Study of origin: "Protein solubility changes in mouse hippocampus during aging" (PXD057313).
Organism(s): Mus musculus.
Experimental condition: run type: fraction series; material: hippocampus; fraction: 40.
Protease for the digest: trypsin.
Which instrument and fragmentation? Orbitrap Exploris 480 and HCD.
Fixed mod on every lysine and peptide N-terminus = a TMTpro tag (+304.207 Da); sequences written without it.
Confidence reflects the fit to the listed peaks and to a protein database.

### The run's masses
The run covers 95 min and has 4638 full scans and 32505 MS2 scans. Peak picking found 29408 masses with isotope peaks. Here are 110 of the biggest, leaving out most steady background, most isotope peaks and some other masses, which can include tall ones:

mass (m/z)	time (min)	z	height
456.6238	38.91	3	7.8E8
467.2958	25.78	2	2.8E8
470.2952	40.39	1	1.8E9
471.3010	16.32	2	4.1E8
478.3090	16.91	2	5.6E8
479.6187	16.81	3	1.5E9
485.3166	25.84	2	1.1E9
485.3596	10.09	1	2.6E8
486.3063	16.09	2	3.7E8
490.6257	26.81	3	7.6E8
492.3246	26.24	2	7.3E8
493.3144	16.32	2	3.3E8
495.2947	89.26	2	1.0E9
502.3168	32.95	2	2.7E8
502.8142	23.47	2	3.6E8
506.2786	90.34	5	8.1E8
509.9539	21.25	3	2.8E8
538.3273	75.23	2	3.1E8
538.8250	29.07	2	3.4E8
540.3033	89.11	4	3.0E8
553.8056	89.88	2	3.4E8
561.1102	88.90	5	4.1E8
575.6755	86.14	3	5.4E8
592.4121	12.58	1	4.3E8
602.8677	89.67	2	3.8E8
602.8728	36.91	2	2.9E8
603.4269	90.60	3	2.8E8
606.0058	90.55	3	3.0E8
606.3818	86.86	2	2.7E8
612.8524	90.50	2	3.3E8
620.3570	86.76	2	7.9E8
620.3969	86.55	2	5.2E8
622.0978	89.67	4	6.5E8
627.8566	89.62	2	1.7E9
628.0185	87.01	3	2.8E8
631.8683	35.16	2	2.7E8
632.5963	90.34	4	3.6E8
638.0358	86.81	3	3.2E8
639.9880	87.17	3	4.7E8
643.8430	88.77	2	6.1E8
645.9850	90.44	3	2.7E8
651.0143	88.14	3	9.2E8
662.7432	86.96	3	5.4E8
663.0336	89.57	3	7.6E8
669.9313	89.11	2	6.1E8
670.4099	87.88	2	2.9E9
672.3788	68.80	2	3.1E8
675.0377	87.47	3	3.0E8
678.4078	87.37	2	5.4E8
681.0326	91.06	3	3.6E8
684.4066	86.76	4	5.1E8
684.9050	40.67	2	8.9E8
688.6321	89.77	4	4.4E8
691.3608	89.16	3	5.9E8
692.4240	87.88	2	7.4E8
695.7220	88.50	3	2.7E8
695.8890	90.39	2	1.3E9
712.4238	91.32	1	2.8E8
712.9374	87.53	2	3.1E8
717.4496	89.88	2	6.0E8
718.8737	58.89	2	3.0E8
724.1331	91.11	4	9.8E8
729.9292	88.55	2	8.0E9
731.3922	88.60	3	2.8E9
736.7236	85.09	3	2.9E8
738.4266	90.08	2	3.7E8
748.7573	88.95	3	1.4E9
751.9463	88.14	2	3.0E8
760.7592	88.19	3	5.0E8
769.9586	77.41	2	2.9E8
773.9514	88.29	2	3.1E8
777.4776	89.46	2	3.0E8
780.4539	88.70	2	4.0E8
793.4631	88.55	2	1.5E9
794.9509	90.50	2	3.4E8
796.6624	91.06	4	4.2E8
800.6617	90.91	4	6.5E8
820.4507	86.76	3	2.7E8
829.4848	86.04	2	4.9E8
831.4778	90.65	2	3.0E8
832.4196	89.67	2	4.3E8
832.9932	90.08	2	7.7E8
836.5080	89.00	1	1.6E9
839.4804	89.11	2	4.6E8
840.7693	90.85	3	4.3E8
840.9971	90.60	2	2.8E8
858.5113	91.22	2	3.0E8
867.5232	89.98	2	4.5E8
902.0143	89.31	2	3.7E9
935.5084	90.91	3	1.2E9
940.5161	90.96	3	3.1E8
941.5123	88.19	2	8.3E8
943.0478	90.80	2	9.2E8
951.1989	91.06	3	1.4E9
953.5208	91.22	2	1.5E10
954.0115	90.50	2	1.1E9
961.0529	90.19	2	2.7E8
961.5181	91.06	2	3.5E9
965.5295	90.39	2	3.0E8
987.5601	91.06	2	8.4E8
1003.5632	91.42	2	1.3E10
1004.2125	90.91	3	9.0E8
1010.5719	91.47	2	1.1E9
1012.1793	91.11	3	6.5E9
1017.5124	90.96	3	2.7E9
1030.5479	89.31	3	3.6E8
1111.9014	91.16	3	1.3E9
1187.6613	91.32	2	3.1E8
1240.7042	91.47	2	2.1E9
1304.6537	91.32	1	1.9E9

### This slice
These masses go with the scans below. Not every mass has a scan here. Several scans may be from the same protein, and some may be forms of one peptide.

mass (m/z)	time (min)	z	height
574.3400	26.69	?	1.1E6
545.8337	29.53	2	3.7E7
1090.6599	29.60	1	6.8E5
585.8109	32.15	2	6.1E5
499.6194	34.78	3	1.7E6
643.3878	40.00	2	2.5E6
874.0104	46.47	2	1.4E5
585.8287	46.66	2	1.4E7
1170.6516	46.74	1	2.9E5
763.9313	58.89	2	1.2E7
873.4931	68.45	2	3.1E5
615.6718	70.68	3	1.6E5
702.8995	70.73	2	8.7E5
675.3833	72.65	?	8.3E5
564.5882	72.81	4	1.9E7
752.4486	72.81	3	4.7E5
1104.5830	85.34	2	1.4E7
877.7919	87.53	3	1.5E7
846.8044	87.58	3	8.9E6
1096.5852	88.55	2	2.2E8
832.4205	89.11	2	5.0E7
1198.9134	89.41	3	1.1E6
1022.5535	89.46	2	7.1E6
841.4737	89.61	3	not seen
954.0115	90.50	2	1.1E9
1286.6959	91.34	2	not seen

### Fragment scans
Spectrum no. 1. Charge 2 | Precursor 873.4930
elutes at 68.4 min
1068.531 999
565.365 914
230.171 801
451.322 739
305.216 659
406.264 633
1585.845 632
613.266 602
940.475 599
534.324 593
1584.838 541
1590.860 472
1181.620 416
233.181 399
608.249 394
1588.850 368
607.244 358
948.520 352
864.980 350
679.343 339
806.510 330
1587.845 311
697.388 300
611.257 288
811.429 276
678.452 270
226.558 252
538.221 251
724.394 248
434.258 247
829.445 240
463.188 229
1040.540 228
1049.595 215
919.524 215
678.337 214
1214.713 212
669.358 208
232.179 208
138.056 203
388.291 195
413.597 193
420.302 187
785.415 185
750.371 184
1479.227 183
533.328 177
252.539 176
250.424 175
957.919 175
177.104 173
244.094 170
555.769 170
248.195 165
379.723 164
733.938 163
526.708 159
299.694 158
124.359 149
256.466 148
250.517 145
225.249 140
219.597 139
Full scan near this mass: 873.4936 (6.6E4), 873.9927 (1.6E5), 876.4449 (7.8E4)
Match: TQYNEQINK (99%)
From: E3 ubiquitin-protein ligase DZIP3 (Dzip3, Q7TPV2)
Peak assignments: intact tag (305.216), b1 (406.264), y1 (451.322), b2 (534.324), y2 (565.365), y3 (678.452), b3 (697.388), y4 (806.510), b4 (811.429), precursor-NH3++ (864.980), b5 (940.475), a6 (1040.540), y6 (1049.595), b6 (1068.531), b7 (1181.620)

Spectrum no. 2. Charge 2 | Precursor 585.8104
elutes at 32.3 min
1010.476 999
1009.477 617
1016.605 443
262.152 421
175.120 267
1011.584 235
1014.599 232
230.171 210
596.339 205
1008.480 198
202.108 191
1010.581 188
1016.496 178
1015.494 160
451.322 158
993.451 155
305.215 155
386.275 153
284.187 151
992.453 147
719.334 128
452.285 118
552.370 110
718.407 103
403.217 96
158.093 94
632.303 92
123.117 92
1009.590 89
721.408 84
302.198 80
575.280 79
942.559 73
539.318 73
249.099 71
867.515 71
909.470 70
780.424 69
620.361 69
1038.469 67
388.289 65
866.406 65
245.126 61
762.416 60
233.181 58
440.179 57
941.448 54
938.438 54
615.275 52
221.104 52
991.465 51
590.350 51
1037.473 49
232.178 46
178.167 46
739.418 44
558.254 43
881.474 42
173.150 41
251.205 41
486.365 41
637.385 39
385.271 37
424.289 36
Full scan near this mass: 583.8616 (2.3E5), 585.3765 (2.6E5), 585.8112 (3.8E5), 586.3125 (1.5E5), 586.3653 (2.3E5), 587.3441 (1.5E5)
Match: FSGPSESR (99%)
From: Transcription factor HIVEP2 (Hivep2, Q3UHF7)
Peak assignments: y1-NH3 (158.093), y1 (175.120), y2-NH3 (245.126), y2 (262.152), intact tag (305.215), a1 (424.289), b1 (452.285), b2 (539.318), y5-NH3 (558.254), y5 (575.280), b3 (596.339), y6-NH3 (615.275), y6 (632.303), y7 (719.334), b5-H2O (762.416), b5 (780.424), a6 (881.474), b6 (909.470)

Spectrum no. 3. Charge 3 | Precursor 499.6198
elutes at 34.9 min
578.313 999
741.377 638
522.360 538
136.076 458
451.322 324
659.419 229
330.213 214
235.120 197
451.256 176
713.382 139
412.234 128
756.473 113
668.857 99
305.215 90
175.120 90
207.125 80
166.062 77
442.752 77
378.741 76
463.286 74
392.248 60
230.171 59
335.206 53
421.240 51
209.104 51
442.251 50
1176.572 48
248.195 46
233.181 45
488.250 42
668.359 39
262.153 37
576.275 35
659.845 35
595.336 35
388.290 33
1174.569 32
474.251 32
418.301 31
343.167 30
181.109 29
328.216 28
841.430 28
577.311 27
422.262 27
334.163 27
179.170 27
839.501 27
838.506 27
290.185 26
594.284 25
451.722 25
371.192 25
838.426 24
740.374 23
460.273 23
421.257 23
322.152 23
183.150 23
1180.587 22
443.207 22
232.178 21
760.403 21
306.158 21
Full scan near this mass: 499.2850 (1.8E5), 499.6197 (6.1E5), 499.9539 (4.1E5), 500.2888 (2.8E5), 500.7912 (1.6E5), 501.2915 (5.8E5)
Match: SADYPHAK (99%)
From: Transcription factor HIVEP2 (Hivep2, Q3UHF7)
Peak assignments: Y immonium (136.076), internal-HA-CO (181.109), internal-PH-CO (207.125), internal-HA (209.104), internal-PH (235.120), intact tag (305.215), internal-PHA (306.158), y3++ (330.213), y4++ (378.741), b1 (392.248), y1 (451.322), y5++ (460.273), b2 (463.286), b6++ (488.250), y2 (522.360), b3 (578.313), y3 (659.419), a4 (713.382), b4 (741.377), y4 (756.473), b5 (838.426)

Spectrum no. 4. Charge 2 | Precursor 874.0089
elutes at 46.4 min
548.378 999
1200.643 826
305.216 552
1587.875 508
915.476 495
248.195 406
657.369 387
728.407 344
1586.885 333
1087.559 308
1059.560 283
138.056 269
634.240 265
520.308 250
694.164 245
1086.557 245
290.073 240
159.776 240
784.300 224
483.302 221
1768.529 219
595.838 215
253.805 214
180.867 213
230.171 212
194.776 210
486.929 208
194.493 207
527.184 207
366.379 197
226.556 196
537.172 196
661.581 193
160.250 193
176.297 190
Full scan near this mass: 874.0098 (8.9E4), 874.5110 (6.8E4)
Match: SQHAADTALPK (98%)
From: Treacle protein (Tcof1, O08784)
Peak assignments: intact tag (305.216), b2 (520.308), y2 (548.378), b3 (657.369), b4 (728.407), b8 (1086.557), b8 iso1 (1087.559)

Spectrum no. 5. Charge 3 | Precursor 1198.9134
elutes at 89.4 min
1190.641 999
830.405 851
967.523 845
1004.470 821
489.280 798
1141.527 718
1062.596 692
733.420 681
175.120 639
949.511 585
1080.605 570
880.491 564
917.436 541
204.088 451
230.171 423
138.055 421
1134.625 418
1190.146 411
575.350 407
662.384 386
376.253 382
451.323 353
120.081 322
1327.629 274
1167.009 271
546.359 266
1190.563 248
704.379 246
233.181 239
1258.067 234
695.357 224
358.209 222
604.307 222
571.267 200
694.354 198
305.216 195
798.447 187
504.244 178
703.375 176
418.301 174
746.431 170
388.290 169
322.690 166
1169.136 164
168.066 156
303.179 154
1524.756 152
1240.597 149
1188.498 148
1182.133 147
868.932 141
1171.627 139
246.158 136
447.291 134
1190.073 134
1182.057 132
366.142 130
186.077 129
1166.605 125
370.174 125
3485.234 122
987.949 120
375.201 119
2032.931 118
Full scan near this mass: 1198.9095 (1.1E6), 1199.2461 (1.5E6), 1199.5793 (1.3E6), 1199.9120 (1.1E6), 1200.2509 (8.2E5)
Match: AAQSAFSIPSAGGGGGPYGSQDSVHSSPEDSVGAR (99%)
From: E3 ubiquitin-protein ligase ZNRF2 (Znrf2, Q71FD5)
Peak assignments: F immonium (120.081), y1 (175.120), y2 (246.158), y3 (303.179), intact tag (305.216), internal-PSAGG (370.174), b1 (376.253), b2 (447.291), y5 (489.280), y11++ (571.267), b3 (575.350), y6 (604.307), b4 (662.384), b5 (733.420), y8 (830.405), b6 (880.491), y9 (917.436), b7-H2O (949.511), b7 (967.523), y19++ (987.949), y10 (1004.470), b8-H2O (1062.596), b8 (1080.605), y11 (1141.527), y12 (1240.597), y27++ (1258.067), y13 (1327.629)

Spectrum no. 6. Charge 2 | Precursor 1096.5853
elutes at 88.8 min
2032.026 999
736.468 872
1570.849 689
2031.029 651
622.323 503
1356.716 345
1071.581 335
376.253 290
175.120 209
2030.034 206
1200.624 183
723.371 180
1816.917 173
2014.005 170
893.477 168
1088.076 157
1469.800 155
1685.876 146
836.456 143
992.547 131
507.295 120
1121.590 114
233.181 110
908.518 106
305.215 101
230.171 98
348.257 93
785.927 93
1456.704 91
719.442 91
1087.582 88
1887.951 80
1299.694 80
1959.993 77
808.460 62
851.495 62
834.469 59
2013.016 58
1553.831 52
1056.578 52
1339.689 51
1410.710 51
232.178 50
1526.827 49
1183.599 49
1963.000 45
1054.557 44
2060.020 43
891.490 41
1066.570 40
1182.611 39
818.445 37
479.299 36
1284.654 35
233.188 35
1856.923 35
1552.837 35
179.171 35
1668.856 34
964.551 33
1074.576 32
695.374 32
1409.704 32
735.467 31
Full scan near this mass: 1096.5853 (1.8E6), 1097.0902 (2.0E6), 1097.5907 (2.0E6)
Match: AMDTLGVEYGDKER (99%)
From: Guanine nucleotide-binding protein G(o) subunit alpha (Gnao1, P18872)
Peak assignments: y1 (175.120), intact tag (305.215), a1 (348.257), b1 (376.253), a2 (479.299), b2 (507.295), b3 (622.323), a4 (695.374), y3-NH3 (719.442), b4 (723.371), y3 (736.468), y11++ (785.927), a5 (808.460), b5-H2O (818.445), y4-NH3 (834.469), b5 (836.456), y4 (851.495), y5-NH3 (891.490), b6 (893.477), y5 (908.518), a7 (964.551), b7 (992.547), y6-NH3 (1054.557), y6 (1071.581), precursor-H2O++ (1087.582), precursor-NH3++ (1088.076), b8 (1121.590), y7-H2O (1182.611), y7-NH3 (1183.599), y7 (1200.624), b9 (1284.654), y8 (1299.694), y9-NH3 (1339.689), y9 (1356.716), b11 (1456.704), y10 (1469.800), y11-H2O (1552.837), y11-NH3 (1553.831), y11 (1570.849), y12-NH3 (1668.856), y12 (1685.876), y13 (1816.917)

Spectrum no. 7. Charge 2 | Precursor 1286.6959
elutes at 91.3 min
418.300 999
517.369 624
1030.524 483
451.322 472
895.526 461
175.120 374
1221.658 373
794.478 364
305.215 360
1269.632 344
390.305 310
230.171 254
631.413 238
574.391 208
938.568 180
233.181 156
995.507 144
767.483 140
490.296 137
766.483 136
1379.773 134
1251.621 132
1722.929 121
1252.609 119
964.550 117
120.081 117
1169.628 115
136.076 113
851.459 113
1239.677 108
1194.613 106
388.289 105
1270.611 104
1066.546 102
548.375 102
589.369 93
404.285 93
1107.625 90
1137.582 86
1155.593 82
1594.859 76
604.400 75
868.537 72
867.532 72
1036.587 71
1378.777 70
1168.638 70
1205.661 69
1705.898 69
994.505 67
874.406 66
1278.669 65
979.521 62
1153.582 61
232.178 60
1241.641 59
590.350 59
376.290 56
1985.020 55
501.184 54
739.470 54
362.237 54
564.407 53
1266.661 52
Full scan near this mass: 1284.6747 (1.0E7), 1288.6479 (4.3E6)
Match: GQVFDQSGAPLPNVIVEVQDR (90%)
From: Carboxypeptidase M (Cpm, Q80V42)
Peak assignments: F immonium (120.081), y1 (175.120), intact tag (305.215), b1 (362.237), b2 (490.296), b3 (589.369), b5 (851.459), b6 (979.521), b7 (1066.546), y10 (1168.638), b9 (1194.613), y12 (1378.777)

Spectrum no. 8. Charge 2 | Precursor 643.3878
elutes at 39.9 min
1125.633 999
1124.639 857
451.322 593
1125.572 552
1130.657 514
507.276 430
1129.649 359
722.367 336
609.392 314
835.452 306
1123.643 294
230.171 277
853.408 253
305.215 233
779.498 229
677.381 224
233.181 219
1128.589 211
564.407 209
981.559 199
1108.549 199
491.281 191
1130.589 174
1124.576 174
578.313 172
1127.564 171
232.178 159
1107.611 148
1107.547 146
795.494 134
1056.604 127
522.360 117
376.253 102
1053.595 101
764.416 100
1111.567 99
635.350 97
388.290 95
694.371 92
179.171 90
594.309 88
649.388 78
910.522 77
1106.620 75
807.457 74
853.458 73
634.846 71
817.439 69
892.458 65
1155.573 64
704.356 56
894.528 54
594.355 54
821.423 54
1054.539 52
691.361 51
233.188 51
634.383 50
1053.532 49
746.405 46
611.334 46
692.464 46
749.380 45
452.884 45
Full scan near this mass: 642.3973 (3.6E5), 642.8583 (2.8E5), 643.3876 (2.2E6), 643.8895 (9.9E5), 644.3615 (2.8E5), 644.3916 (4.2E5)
Match: ADSVSAK (98%)
From: Treacle protein (Tcof1, O08784)
Peak assignments: intact tag (305.215), b1 (376.253), y1 (451.322), b2 (491.281), y2 (522.360), b3 (578.313), y3 (609.392), precursor-H2O++ (634.383), a4 (649.388), b4 (677.381), b5-H2O (746.405), b5 (764.416), y5 (795.494), a6 (807.457), b6-H2O (817.439), b6 (835.452), y6 (910.522)

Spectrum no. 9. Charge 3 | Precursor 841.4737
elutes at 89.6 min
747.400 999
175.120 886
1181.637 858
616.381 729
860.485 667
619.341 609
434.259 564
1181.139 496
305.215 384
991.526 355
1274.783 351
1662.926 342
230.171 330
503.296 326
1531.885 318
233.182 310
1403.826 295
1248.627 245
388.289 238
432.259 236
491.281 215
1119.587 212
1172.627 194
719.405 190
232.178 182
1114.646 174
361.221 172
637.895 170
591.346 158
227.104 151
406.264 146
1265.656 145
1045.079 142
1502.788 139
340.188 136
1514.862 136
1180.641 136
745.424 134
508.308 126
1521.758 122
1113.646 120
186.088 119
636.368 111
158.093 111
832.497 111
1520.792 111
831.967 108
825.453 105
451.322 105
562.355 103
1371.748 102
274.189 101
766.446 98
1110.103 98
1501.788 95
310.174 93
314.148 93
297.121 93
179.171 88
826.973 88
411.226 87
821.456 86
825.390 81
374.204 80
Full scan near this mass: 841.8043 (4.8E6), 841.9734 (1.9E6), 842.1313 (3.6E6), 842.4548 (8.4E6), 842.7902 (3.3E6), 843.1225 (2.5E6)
Match: EGQQLMQEKPELAASVR (99%)
From: Spectrin beta chain (Sptbn4, Q8VIE5)
Peak assignments: y1-NH3 (158.093), y1 (175.120), internal-GQ (186.088), internal-PE (227.104), y2 (274.189), intact tag (305.215), internal-GQQ (314.148), internal-PEL (340.188), y3 (361.221), a1 (406.264), internal-PELA (411.226), y4 (432.259), b1 (434.259), b2 (491.281), y5 (503.296), internal-EK (562.355), a3 (591.346), y6 (616.381), b3 (619.341), y9++ (637.895), a4 (719.405), y7 (745.424), b4 (747.400), y11++ (766.446), internal-MQEK (821.456), y8-NH3 (825.453), y12++ (831.967), b5 (860.485), b6 (991.526), y16++ (1045.079), b7 (1119.587), b8 (1248.627), y9 (1274.783), y10 (1403.826), y11-NH3 (1514.862), y11 (1531.885), y12 (1662.926)

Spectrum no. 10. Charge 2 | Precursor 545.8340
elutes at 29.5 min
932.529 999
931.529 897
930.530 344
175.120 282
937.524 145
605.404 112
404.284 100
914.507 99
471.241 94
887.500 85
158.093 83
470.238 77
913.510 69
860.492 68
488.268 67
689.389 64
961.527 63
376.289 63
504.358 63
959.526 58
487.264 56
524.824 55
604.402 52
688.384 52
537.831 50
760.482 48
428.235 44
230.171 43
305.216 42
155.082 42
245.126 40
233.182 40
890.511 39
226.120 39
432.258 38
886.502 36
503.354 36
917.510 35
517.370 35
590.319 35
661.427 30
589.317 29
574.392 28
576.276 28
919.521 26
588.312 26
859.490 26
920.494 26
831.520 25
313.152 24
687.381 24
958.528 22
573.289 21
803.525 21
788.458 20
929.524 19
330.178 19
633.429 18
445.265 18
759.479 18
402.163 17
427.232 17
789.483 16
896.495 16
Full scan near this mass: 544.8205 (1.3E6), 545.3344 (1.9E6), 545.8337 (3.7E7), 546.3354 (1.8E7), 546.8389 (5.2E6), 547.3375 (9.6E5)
Match: VVTPGASR (95%)
From: SRC kinase signaling inhibitor 1 (Srcin1, Q9QWI6)
Peak assignments: y1-NH3 (158.093), y1 (175.120), y2-NH3 (245.126), intact tag (305.216), a1 (376.289), b1 (404.284), y5-NH3 (470.238), y5 (487.264), b2 (503.354), y6 (588.312), b3 (604.402), y7 (687.381)

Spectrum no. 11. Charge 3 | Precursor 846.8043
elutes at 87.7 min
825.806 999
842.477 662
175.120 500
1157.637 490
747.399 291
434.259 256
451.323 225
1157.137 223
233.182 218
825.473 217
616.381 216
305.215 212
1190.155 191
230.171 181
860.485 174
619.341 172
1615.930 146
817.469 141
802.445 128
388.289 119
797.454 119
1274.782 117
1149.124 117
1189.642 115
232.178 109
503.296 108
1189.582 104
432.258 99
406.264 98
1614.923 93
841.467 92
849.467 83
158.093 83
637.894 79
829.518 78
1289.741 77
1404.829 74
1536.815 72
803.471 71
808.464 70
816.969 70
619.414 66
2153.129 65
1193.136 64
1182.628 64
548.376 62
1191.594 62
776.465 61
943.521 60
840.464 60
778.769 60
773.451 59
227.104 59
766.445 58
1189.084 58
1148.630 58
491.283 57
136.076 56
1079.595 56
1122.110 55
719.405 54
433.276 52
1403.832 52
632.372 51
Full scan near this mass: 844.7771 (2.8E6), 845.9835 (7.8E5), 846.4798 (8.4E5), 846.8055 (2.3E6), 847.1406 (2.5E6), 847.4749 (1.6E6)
Compared with scan 9, the neutral mass is about 15.99 Da heavier. Recurring here: scan 9's y1, y4, y5, y6, y9, y9++, y10 and y11++.
Match: EGQQLM[Oxidation]QEKPELAASVR (99%)
From: Spectrin beta chain (Sptbn4, Q8VIE5)
Peak assignments: y1-NH3 (158.093), y1 (175.120), intact tag (305.215), a1 (406.264), y4 (432.258), b1 (434.259), b2 (491.283), y5 (503.296), y6 (616.381), b3 (619.341), y9++ (637.894), a4 (719.405), b4 (747.399), y11++ (766.445), precursor-CH4SO+++ (825.473), y8 (842.477), b5 (860.485), b6-CH4SO (943.521), y9 (1274.782), y10 (1403.832), y10 iso1 (1404.829), y12-CH4SO (1614.923), y12-CH4SO iso1 (1615.930)

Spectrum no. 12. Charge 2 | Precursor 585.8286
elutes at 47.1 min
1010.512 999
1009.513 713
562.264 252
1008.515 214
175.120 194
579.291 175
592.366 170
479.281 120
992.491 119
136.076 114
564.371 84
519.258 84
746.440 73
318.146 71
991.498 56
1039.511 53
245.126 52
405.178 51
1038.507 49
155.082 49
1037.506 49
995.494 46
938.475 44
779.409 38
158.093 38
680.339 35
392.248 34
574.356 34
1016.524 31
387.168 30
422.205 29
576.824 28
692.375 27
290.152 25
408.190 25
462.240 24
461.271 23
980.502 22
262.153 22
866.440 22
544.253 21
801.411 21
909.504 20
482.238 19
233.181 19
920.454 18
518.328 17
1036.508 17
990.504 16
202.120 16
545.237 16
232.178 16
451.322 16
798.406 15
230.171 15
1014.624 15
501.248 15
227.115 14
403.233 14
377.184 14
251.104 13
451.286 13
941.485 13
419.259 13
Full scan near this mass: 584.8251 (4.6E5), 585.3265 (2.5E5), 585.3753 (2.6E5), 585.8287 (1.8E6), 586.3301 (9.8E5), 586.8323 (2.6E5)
Match: SSIPGYSR (99%)
From: Disks large-associated protein 3 (Dlgap3, Q6PFD5) (or a close relative)
Peak assignments: Y immonium (136.076), y1-NH3 (158.093), y1 (175.120), y2-NH3 (245.126), y2 (262.153), y5++ (290.152), internal-PGY (318.146), b1 (392.248), internal-PGYS (405.178), y3-NH3 (408.190), a2 (451.286), b2-H2O (461.271), b2 (479.281), y4 (482.238), y5-NH3 (562.264), a3 (564.371), b3-H2O (574.356), precursor-H2O++ (576.824), y5 (579.291), b3 (592.366), y6 (692.375), b5 (746.440), y7 (779.409), b6 (909.504)

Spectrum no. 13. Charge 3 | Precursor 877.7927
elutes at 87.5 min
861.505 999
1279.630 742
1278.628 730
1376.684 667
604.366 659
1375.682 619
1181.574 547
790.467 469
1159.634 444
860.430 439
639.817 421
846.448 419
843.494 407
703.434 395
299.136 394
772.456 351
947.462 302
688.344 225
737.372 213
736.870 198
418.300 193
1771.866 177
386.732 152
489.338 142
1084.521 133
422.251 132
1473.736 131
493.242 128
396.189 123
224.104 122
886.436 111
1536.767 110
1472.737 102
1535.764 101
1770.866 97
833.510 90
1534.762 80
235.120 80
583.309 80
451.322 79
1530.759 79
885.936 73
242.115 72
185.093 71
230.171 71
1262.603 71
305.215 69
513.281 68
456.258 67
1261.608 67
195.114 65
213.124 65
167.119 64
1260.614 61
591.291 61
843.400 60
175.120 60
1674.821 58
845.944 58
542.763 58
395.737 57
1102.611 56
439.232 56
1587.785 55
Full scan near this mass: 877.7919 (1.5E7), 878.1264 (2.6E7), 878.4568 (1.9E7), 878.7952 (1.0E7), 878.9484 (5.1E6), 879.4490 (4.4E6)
Match: LADVSAPSGGPPPPHSPYSGPPSR (99%)
From: SRC kinase signaling inhibitor 1 (Srcin1, Q9QWI6)
Peak assignments: internal-PP-CO (167.119), y1 (175.120), internal-PS (185.093), internal-PP (195.114), internal-PSG-H2O (224.104), internal-PH (235.120), internal-PSG (242.115), internal-PSGG (299.136), intact tag (305.215), internal-PSGGP (396.189), b1 (418.300), y4-NH3 (439.232), y4 (456.258), b2 (489.338), internal-PSGGPP (493.242), y5 (513.281), y10++ (542.763), y11++ (591.291), b3 (604.366), y12++ (639.817), y13++ (688.344), b4 (703.434), y14++ (736.870), y14++ iso1 (737.372), b5-H2O (772.456), b5 (790.467), a6 (833.510), y8-NH3 (843.400), b6-H2O (843.494), y8 (860.430), b6 (861.505), y18++ (885.936), y18++ iso1 (886.436), y9 (947.462), y10 (1084.521), b9 (1102.611), b10 (1159.634), y11 (1181.574), y12-H2O (1260.614), y12-NH3 (1261.608), y12-NH3 iso1 (1262.603), y12 (1278.628), y12 iso1 (1279.630), y13 (1375.682), y13 iso1 (1376.684), y14 (1472.737), y14 iso1 (1473.736), y18 (1770.866), y18 iso1 (1771.866)

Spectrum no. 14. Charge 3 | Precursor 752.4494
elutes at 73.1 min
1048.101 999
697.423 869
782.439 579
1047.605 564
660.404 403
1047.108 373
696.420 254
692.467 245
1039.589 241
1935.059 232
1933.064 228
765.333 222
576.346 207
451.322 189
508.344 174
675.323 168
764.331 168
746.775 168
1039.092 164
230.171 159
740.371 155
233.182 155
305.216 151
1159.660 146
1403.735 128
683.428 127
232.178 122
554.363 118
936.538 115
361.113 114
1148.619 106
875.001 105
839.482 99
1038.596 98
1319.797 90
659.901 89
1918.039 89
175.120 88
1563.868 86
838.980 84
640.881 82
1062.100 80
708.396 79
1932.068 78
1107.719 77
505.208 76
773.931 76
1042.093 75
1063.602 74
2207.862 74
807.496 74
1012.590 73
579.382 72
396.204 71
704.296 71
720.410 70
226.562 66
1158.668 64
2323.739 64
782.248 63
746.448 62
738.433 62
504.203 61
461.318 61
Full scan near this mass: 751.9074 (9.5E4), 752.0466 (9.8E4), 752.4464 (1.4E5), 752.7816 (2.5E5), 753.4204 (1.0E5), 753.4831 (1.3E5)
Match: RDVKPDEDLAGK (99%)
From: SRC kinase signaling inhibitor 1 (Srcin1, Q9QWI6)
Peak assignments: intact tag (305.216), y1 (451.322), b1 (461.318), y2 (508.344), b4++ (554.363), b2 (576.346), y3 (579.382), b6++ (660.404), y4 (692.467), precursor-H2O+++ (746.448), precursor-NH3+++ (746.775), b8-NH3++ (773.931), b8++ (782.439), y5 (807.496), b9++ (838.980), b9++ iso1 (839.482), y6 (936.538), b4 (1107.719), y8 (1148.619), b6 (1319.797), b8 (1563.868)

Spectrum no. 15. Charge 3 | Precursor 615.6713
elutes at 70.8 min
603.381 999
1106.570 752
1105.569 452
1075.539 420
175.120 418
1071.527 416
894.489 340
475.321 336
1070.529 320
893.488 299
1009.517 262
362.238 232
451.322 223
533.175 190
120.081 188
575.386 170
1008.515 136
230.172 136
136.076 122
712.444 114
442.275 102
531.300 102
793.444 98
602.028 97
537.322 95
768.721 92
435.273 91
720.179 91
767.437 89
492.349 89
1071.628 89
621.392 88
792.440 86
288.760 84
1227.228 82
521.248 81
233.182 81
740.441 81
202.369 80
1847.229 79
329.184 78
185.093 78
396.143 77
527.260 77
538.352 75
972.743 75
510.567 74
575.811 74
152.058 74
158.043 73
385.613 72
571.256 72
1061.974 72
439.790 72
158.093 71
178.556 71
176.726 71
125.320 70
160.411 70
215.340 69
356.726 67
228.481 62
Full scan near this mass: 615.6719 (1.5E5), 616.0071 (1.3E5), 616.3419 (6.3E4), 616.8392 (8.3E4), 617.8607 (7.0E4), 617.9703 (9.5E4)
Match: GLQHPDTQQTFIR (98%)
From: Transmembrane and coiled-coil domain-containing protein 6 (Tmco6, Q8BQX5)
Peak assignments: F immonium (120.081), y1-NH3 (158.093), y1 (175.120), b1 (362.238), y3 (435.273), b2 (475.321), a3 (575.386), b3 (603.381), a4 (712.444), b4 (740.441), y6 (792.440), y7 (893.488), y7 iso1 (894.489), y8 (1008.515), y9 (1105.569)

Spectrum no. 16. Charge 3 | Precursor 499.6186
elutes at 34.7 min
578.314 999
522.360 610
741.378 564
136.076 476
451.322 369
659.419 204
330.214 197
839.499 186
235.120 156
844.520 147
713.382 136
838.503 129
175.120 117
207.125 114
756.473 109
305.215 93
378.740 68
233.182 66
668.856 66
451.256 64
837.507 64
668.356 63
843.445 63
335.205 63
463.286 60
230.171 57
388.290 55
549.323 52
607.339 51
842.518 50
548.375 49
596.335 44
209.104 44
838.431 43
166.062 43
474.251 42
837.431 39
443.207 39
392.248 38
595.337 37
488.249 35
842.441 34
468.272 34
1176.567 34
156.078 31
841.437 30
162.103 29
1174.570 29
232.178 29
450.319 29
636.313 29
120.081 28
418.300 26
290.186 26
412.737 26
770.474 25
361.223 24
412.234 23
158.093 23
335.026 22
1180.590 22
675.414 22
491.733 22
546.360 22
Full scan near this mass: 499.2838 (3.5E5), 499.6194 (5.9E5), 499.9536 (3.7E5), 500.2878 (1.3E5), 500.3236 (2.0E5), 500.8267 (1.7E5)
The same precursor as scan 3 and at about the same time. Shared peaks include scan 3's b5, b6++, y1, y2, y3, y3++, y4 and y4++.
Match: SADYPHAK (99%)
From: Transcription factor HIVEP2 (Hivep2, Q3UHF7)
Peak assignments: Y immonium (136.076), internal-PH-CO (207.125), internal-HA (209.104), internal-PH (235.120), intact tag (305.215), y3++ (330.214), y4++ (378.740), b1 (392.248), y1 (451.322), b2 (463.286), b6++ (488.249), y2 (522.360), b3 (578.314), y3 (659.419), a4 (713.382), b4 (741.378), y4 (756.473), b5 (838.431)

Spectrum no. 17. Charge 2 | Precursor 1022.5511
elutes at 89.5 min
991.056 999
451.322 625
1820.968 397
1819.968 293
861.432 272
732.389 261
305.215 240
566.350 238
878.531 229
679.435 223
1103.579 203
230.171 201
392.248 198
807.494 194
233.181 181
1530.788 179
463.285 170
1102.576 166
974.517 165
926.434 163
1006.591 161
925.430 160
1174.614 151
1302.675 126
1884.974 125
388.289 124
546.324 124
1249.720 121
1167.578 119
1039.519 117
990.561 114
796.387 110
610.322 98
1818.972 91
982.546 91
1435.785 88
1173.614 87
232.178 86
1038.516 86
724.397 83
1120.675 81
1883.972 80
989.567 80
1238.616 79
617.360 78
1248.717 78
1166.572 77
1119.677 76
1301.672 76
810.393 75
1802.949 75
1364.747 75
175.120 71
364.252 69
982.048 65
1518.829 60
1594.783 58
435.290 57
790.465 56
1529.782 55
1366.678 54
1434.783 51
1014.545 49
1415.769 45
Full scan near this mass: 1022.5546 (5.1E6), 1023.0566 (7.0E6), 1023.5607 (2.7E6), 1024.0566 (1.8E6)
Match: SAM[Oxidation]ADEIQAQLDK (99%)
From: Spectrin beta chain (Sptbn4, Q8VIE5)
Peak assignments: intact tag (305.215), a1 (364.252), b1 (392.248), a2 (435.290), y1 (451.322), b2 (463.285), b3-CH4SO (546.324), y2 (566.350), b3 (610.322), b4-CH4SO (617.360), y3 (679.435), b5-CH4SO (732.389), y4-NH3 (790.465), b5 (796.387), y4 (807.494), b6-CH4SO (861.432), y5 (878.531), b6 (925.430), b6 iso1 (926.434), b7-CH4SO (974.517), y6-NH3 (989.567), y6 (1006.591), b7 (1038.516), b8-CH4SO (1102.576), b8-CH4SO iso1 (1103.579), y7 (1119.677), y7 iso1 (1120.675), b8 (1166.572), b9-CH4SO (1173.614), y8 (1248.717), b10-CH4SO (1301.672), y10 (1434.783), y10 iso1 (1435.785), b12-CH4SO (1529.782)

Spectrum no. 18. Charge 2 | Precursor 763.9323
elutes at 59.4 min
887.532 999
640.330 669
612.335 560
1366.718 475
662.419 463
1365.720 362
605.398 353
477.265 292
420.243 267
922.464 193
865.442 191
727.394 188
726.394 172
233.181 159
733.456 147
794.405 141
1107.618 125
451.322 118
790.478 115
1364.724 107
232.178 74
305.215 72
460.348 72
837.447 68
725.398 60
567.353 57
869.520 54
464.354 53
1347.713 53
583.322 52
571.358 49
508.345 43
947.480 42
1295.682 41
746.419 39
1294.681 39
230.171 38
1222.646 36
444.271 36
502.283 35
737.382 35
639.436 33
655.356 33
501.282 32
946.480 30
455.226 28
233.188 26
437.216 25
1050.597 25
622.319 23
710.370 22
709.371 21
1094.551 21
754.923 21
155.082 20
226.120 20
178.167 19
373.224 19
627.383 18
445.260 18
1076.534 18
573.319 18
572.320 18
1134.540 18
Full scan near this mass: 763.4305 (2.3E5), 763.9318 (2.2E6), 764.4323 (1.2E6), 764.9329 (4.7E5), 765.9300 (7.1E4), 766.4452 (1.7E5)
Match: DGYPGAGPGK (99%)
From: Disks large-associated protein 3 (Dlgap3, Q6PFD5)
Peak assignments: internal-PG (155.082), internal-PGA (226.120), intact tag (305.215), b1 (420.243), internal-PGAGPG (437.216), y7++ (444.271), y1 (451.322), b2 (477.265), y2 (508.345), y3 (605.398), a3 (612.335), b3-H2O (622.319), b3 (640.330), y4 (662.419), y5 (733.456), b4 (737.382), precursor-H2O++ (754.923), y6 (790.478), b5 (794.405), a6 (837.447), b6 (865.442), y7 (887.532), b7 (922.464), y8 (1050.597), b9 (1076.534), y9 (1107.618)

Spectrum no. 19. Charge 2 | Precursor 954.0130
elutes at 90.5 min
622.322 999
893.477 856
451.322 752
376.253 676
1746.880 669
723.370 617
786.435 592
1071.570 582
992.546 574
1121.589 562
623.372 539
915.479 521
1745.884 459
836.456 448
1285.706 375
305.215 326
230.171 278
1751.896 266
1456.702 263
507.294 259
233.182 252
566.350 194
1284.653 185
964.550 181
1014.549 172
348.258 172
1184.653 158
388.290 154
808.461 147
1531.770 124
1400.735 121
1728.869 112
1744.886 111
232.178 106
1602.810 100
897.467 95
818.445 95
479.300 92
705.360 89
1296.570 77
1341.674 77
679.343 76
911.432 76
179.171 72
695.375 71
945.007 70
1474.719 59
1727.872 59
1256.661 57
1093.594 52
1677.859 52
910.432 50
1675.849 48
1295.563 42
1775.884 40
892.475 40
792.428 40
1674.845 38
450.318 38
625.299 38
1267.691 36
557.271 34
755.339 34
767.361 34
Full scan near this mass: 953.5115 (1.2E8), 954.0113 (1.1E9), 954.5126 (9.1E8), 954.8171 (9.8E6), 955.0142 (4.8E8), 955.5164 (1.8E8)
Compared with scan 6, this peptide measures about 285.14 Da lighter. Shared peaks include that scan's b3, b4, b5, b6, b7, b8, b9 and b11. Shifted by that mass: scan 6's y3 to 451.322 (y1 here), y4 to 566.350 (y2 here), y5 to 623.372 (y3 here), y6 to 786.435 (y4 here), y7 to 915.479 (y5 here).
Match: AMDTLGVEYGDK (99%)
From: Guanine nucleotide-binding protein G(o) subunit alpha (Gnao1, P18872)
Peak assignments: intact tag (305.215), a1 (348.258), b1 (376.253), y1 (451.322), a2 (479.300), b2 (507.294), y2 (566.350), b3 (622.322), y3 (623.372), a4 (695.375), b4-H2O (705.360), b4 (723.370), y4 (786.435), a5 (808.461), b5-H2O (818.445), b5 (836.456), b6 (893.477), y5-H2O (897.467), y5 (915.479), precursor-H2O++ (945.007), a7 (964.550), b7 (992.546), y6 (1014.549), y7 (1071.570), a8 (1093.594), b8 (1121.589), y8 (1184.653), a9 (1256.661), y9-H2O (1267.691), b9 (1284.653), y9 (1285.706), b10 (1341.674), y10 (1400.735), b11 (1456.702), y11 (1531.770)

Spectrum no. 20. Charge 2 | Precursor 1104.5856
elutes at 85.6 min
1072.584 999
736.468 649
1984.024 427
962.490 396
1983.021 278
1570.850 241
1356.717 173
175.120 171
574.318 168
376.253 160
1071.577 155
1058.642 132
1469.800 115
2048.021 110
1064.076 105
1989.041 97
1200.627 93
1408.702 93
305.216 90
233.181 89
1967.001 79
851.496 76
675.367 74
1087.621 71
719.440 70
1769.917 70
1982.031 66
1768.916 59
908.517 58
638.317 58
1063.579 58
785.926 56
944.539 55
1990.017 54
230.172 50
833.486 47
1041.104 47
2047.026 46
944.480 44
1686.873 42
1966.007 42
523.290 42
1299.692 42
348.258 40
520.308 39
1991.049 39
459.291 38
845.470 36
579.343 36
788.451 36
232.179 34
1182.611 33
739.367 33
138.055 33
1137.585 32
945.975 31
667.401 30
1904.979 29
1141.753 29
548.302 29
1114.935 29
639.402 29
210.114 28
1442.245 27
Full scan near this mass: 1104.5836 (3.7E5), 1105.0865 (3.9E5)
Against scan 6, this peptide measures about 16.00 Da heavier. Shared peaks include scan 6's y5, y6, y7, y8, y9, y10, y11 and y11++. Moved by the same mass: that scan's b2 to 523.290, b3 to 638.317, b4 to 739.367, b8 to 1137.585.
Match: AM[Oxidation]DTLGVEYGDKER (99%)
From: Guanine nucleotide-binding protein G(o) subunit alpha (Gnao1, P18872)
Peak assignments: y1 (175.120), intact tag (305.216), a1 (348.258), b1 (376.253), b2-CH4SO (459.291), b2 (523.290), b3-CH4SO (574.318), b3 (638.317), b4-CH4SO (675.367), y3-NH3 (719.440), y3 (736.468), b4 (739.367), y11++ (785.926), b5-CH4SO (788.451), y4-H2O (833.486), b6-CH4SO (845.470), y4 (851.496), y5 (908.517), b7-CH4SO (944.539), y6 (1071.577), precursor-CH4SO++ (1072.584), b8 (1137.585), y7-H2O (1182.611), y7 (1200.627), y8 (1299.692), y9 (1356.717), b11-CH4SO (1408.702), y10 (1469.800), y11 (1570.850), y13-CH4SO (1768.916), y13-CH4SO iso1 (1769.917)

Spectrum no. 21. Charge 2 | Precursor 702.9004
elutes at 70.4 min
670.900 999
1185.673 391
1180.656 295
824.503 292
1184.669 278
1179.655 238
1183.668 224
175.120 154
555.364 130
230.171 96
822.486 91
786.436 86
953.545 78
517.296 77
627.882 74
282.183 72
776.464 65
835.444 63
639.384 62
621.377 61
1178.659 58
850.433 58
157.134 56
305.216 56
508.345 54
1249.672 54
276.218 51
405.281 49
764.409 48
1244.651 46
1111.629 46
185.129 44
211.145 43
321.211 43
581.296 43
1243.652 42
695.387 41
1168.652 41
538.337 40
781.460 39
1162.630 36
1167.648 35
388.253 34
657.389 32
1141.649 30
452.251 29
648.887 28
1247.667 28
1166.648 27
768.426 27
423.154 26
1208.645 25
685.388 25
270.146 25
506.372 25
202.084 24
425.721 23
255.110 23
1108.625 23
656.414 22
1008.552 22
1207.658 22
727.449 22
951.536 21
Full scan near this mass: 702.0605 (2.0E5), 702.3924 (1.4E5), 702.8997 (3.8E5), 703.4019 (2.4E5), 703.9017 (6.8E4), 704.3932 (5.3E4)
Match: M[Oxidation]EPATPLAVR (99%)
From: Rab3 GTPase-activating protein non-catalytic subunit (Rab3gap2, Q8BMG7)
Peak assignments: y1 (175.120), intact tag (305.216), b1 (452.251), b2-CH4SO (517.296), y5-NH3 (538.337), y5 (555.364), b2 (581.296), y6-NH3 (639.384), y6 (656.414), precursor-CH4SO++ (670.900), b4-CH4SO (685.388), y7 (727.449), b5-CH4SO (786.436), y8 (824.503), b5 (850.433), y9 (953.545)

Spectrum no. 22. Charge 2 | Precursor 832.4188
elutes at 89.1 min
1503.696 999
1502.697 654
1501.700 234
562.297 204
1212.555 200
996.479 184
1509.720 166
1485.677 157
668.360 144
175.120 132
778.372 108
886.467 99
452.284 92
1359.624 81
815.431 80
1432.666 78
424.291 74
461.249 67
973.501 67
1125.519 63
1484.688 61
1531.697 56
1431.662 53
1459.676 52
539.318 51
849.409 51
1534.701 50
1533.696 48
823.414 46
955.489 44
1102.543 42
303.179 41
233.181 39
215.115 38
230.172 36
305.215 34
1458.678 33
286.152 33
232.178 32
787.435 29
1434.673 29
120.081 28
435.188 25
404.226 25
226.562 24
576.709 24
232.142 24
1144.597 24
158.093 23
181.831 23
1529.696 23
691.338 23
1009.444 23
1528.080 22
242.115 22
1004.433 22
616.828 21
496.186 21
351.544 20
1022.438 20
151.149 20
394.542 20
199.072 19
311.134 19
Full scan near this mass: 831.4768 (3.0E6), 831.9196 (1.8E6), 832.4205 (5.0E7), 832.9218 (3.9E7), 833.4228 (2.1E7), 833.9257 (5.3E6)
Match: FSEFASETGTAGR (99%)
From: Spectrin beta chain (Sptbn4, Q8VIE5)
Peak assignments: F immonium (120.081), y1-NH3 (158.093), y1 (175.120), y2-NH3 (215.115), y2 (232.142), y3-NH3 (286.152), y3 (303.179), intact tag (305.215), y4 (404.226), a1 (424.291), internal-SEFA (435.188), b1 (452.284), y5 (461.249), b2 (539.318), y6 (562.297), b3 (668.360), y7 (691.338), y8 (778.372), a4 (787.435), b4 (815.431), precursor-H2O++ (823.414), y9 (849.409), b5 (886.467), b6-H2O (955.489), b6 (973.501), y10 (996.479), b7 (1102.543), y11 (1125.519), y12 (1212.555)

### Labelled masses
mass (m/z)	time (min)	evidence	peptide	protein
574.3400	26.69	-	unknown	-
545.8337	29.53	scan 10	VVTPGASR	Srcin1
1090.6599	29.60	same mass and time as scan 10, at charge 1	VVTPGASR	Srcin1
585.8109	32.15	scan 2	FSGPSESR	Hivep2
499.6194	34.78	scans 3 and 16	SADYPHAK	Hivep2
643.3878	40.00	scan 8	ADSVSAK	Tcof1
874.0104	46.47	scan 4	SQHAADTALPK	Tcof1
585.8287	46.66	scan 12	SSIPGYSR	Dlgap3 (or a close relative)
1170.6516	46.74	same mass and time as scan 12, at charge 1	SSIPGYSR	Dlgap3 (or a close relative)
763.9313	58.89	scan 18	DGYPGAGPGK	Dlgap3
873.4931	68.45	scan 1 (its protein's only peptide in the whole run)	TQYNEQINK	Dzip3 (rests on one peptide)
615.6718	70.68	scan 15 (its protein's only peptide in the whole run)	GLQHPDTQQTFIR	Tmco6 (rests on one peptide)
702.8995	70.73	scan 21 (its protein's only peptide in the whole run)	M[Oxidation]EPATPLAVR	Rab3gap2 (rests on one peptide)
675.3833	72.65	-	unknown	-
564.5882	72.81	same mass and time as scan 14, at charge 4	RDVKPDEDLAGK	Srcin1
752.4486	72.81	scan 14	RDVKPDEDLAGK	Srcin1
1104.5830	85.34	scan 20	AM[Oxidation]DTLGVEYGDKER	Gnao1
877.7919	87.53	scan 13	LADVSAPSGGPPPPHSPYSGPPSR	Srcin1
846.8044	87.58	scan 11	EGQQLM[Oxidation]QEKPELAASVR	Sptbn4
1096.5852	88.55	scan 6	AMDTLGVEYGDKER	Gnao1
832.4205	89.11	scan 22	FSEFASETGTAGR	Sptbn4
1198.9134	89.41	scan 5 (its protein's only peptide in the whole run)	AAQSAFSIPSAGGGGGPYGSQDSVHSSPEDSVGAR	Znrf2 (rests on one peptide)
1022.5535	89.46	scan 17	SAM[Oxidation]ADEIQAQLDK	Sptbn4
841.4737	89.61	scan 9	EGQQLMQEKPELAASVR	Sptbn4
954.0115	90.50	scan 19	AMDTLGVEYGDK	Gnao1
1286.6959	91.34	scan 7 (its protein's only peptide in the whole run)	GQVFDQSGAPLPNVIVEVQDR	Cpm (rests on one peptide)

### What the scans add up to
- Scans 2, 3 and 16: 2 peptides of Transcription factor HIVEP2 (Hivep2, Q3UHF7). These scans cover residues 1256-1263 and 1540-1547 of its 2430 residues.
- Scans 4 and 8: 2 peptides of Treacle protein (Tcof1, O08784). These scans cover residues 307-313 and 1093-1103 of its 1320 residues.
- Scans 6, 19 and 20: 2 peptides of Guanine nucleotide-binding protein G(o) subunit alpha (Gnao1, P18872). These scans cover residues 87-100 of its 354 residues.
- Scans 9, 11, 17 and 22: 3 peptides of Spectrin beta chain (Sptbn4, Q8VIE5). These scans cover residues 1362-1378, 1765-1777 and 2009-2021 of its 2561 residues.
- Scans 10, 13 and 14: 3 peptides of SRC kinase signaling inhibitor 1 (Srcin1, Q9QWI6). These scans cover residues 440-451, 544-567 and 1168-1175 of its 1250 residues.
- Scans 12 and 18: 2 peptides of Disks large-associated protein 3 (Dlgap3, Q6PFD5). These scans cover residues 340-349 and 447-454 of its 977 residues. 1 of the peptides could also come from a close relative.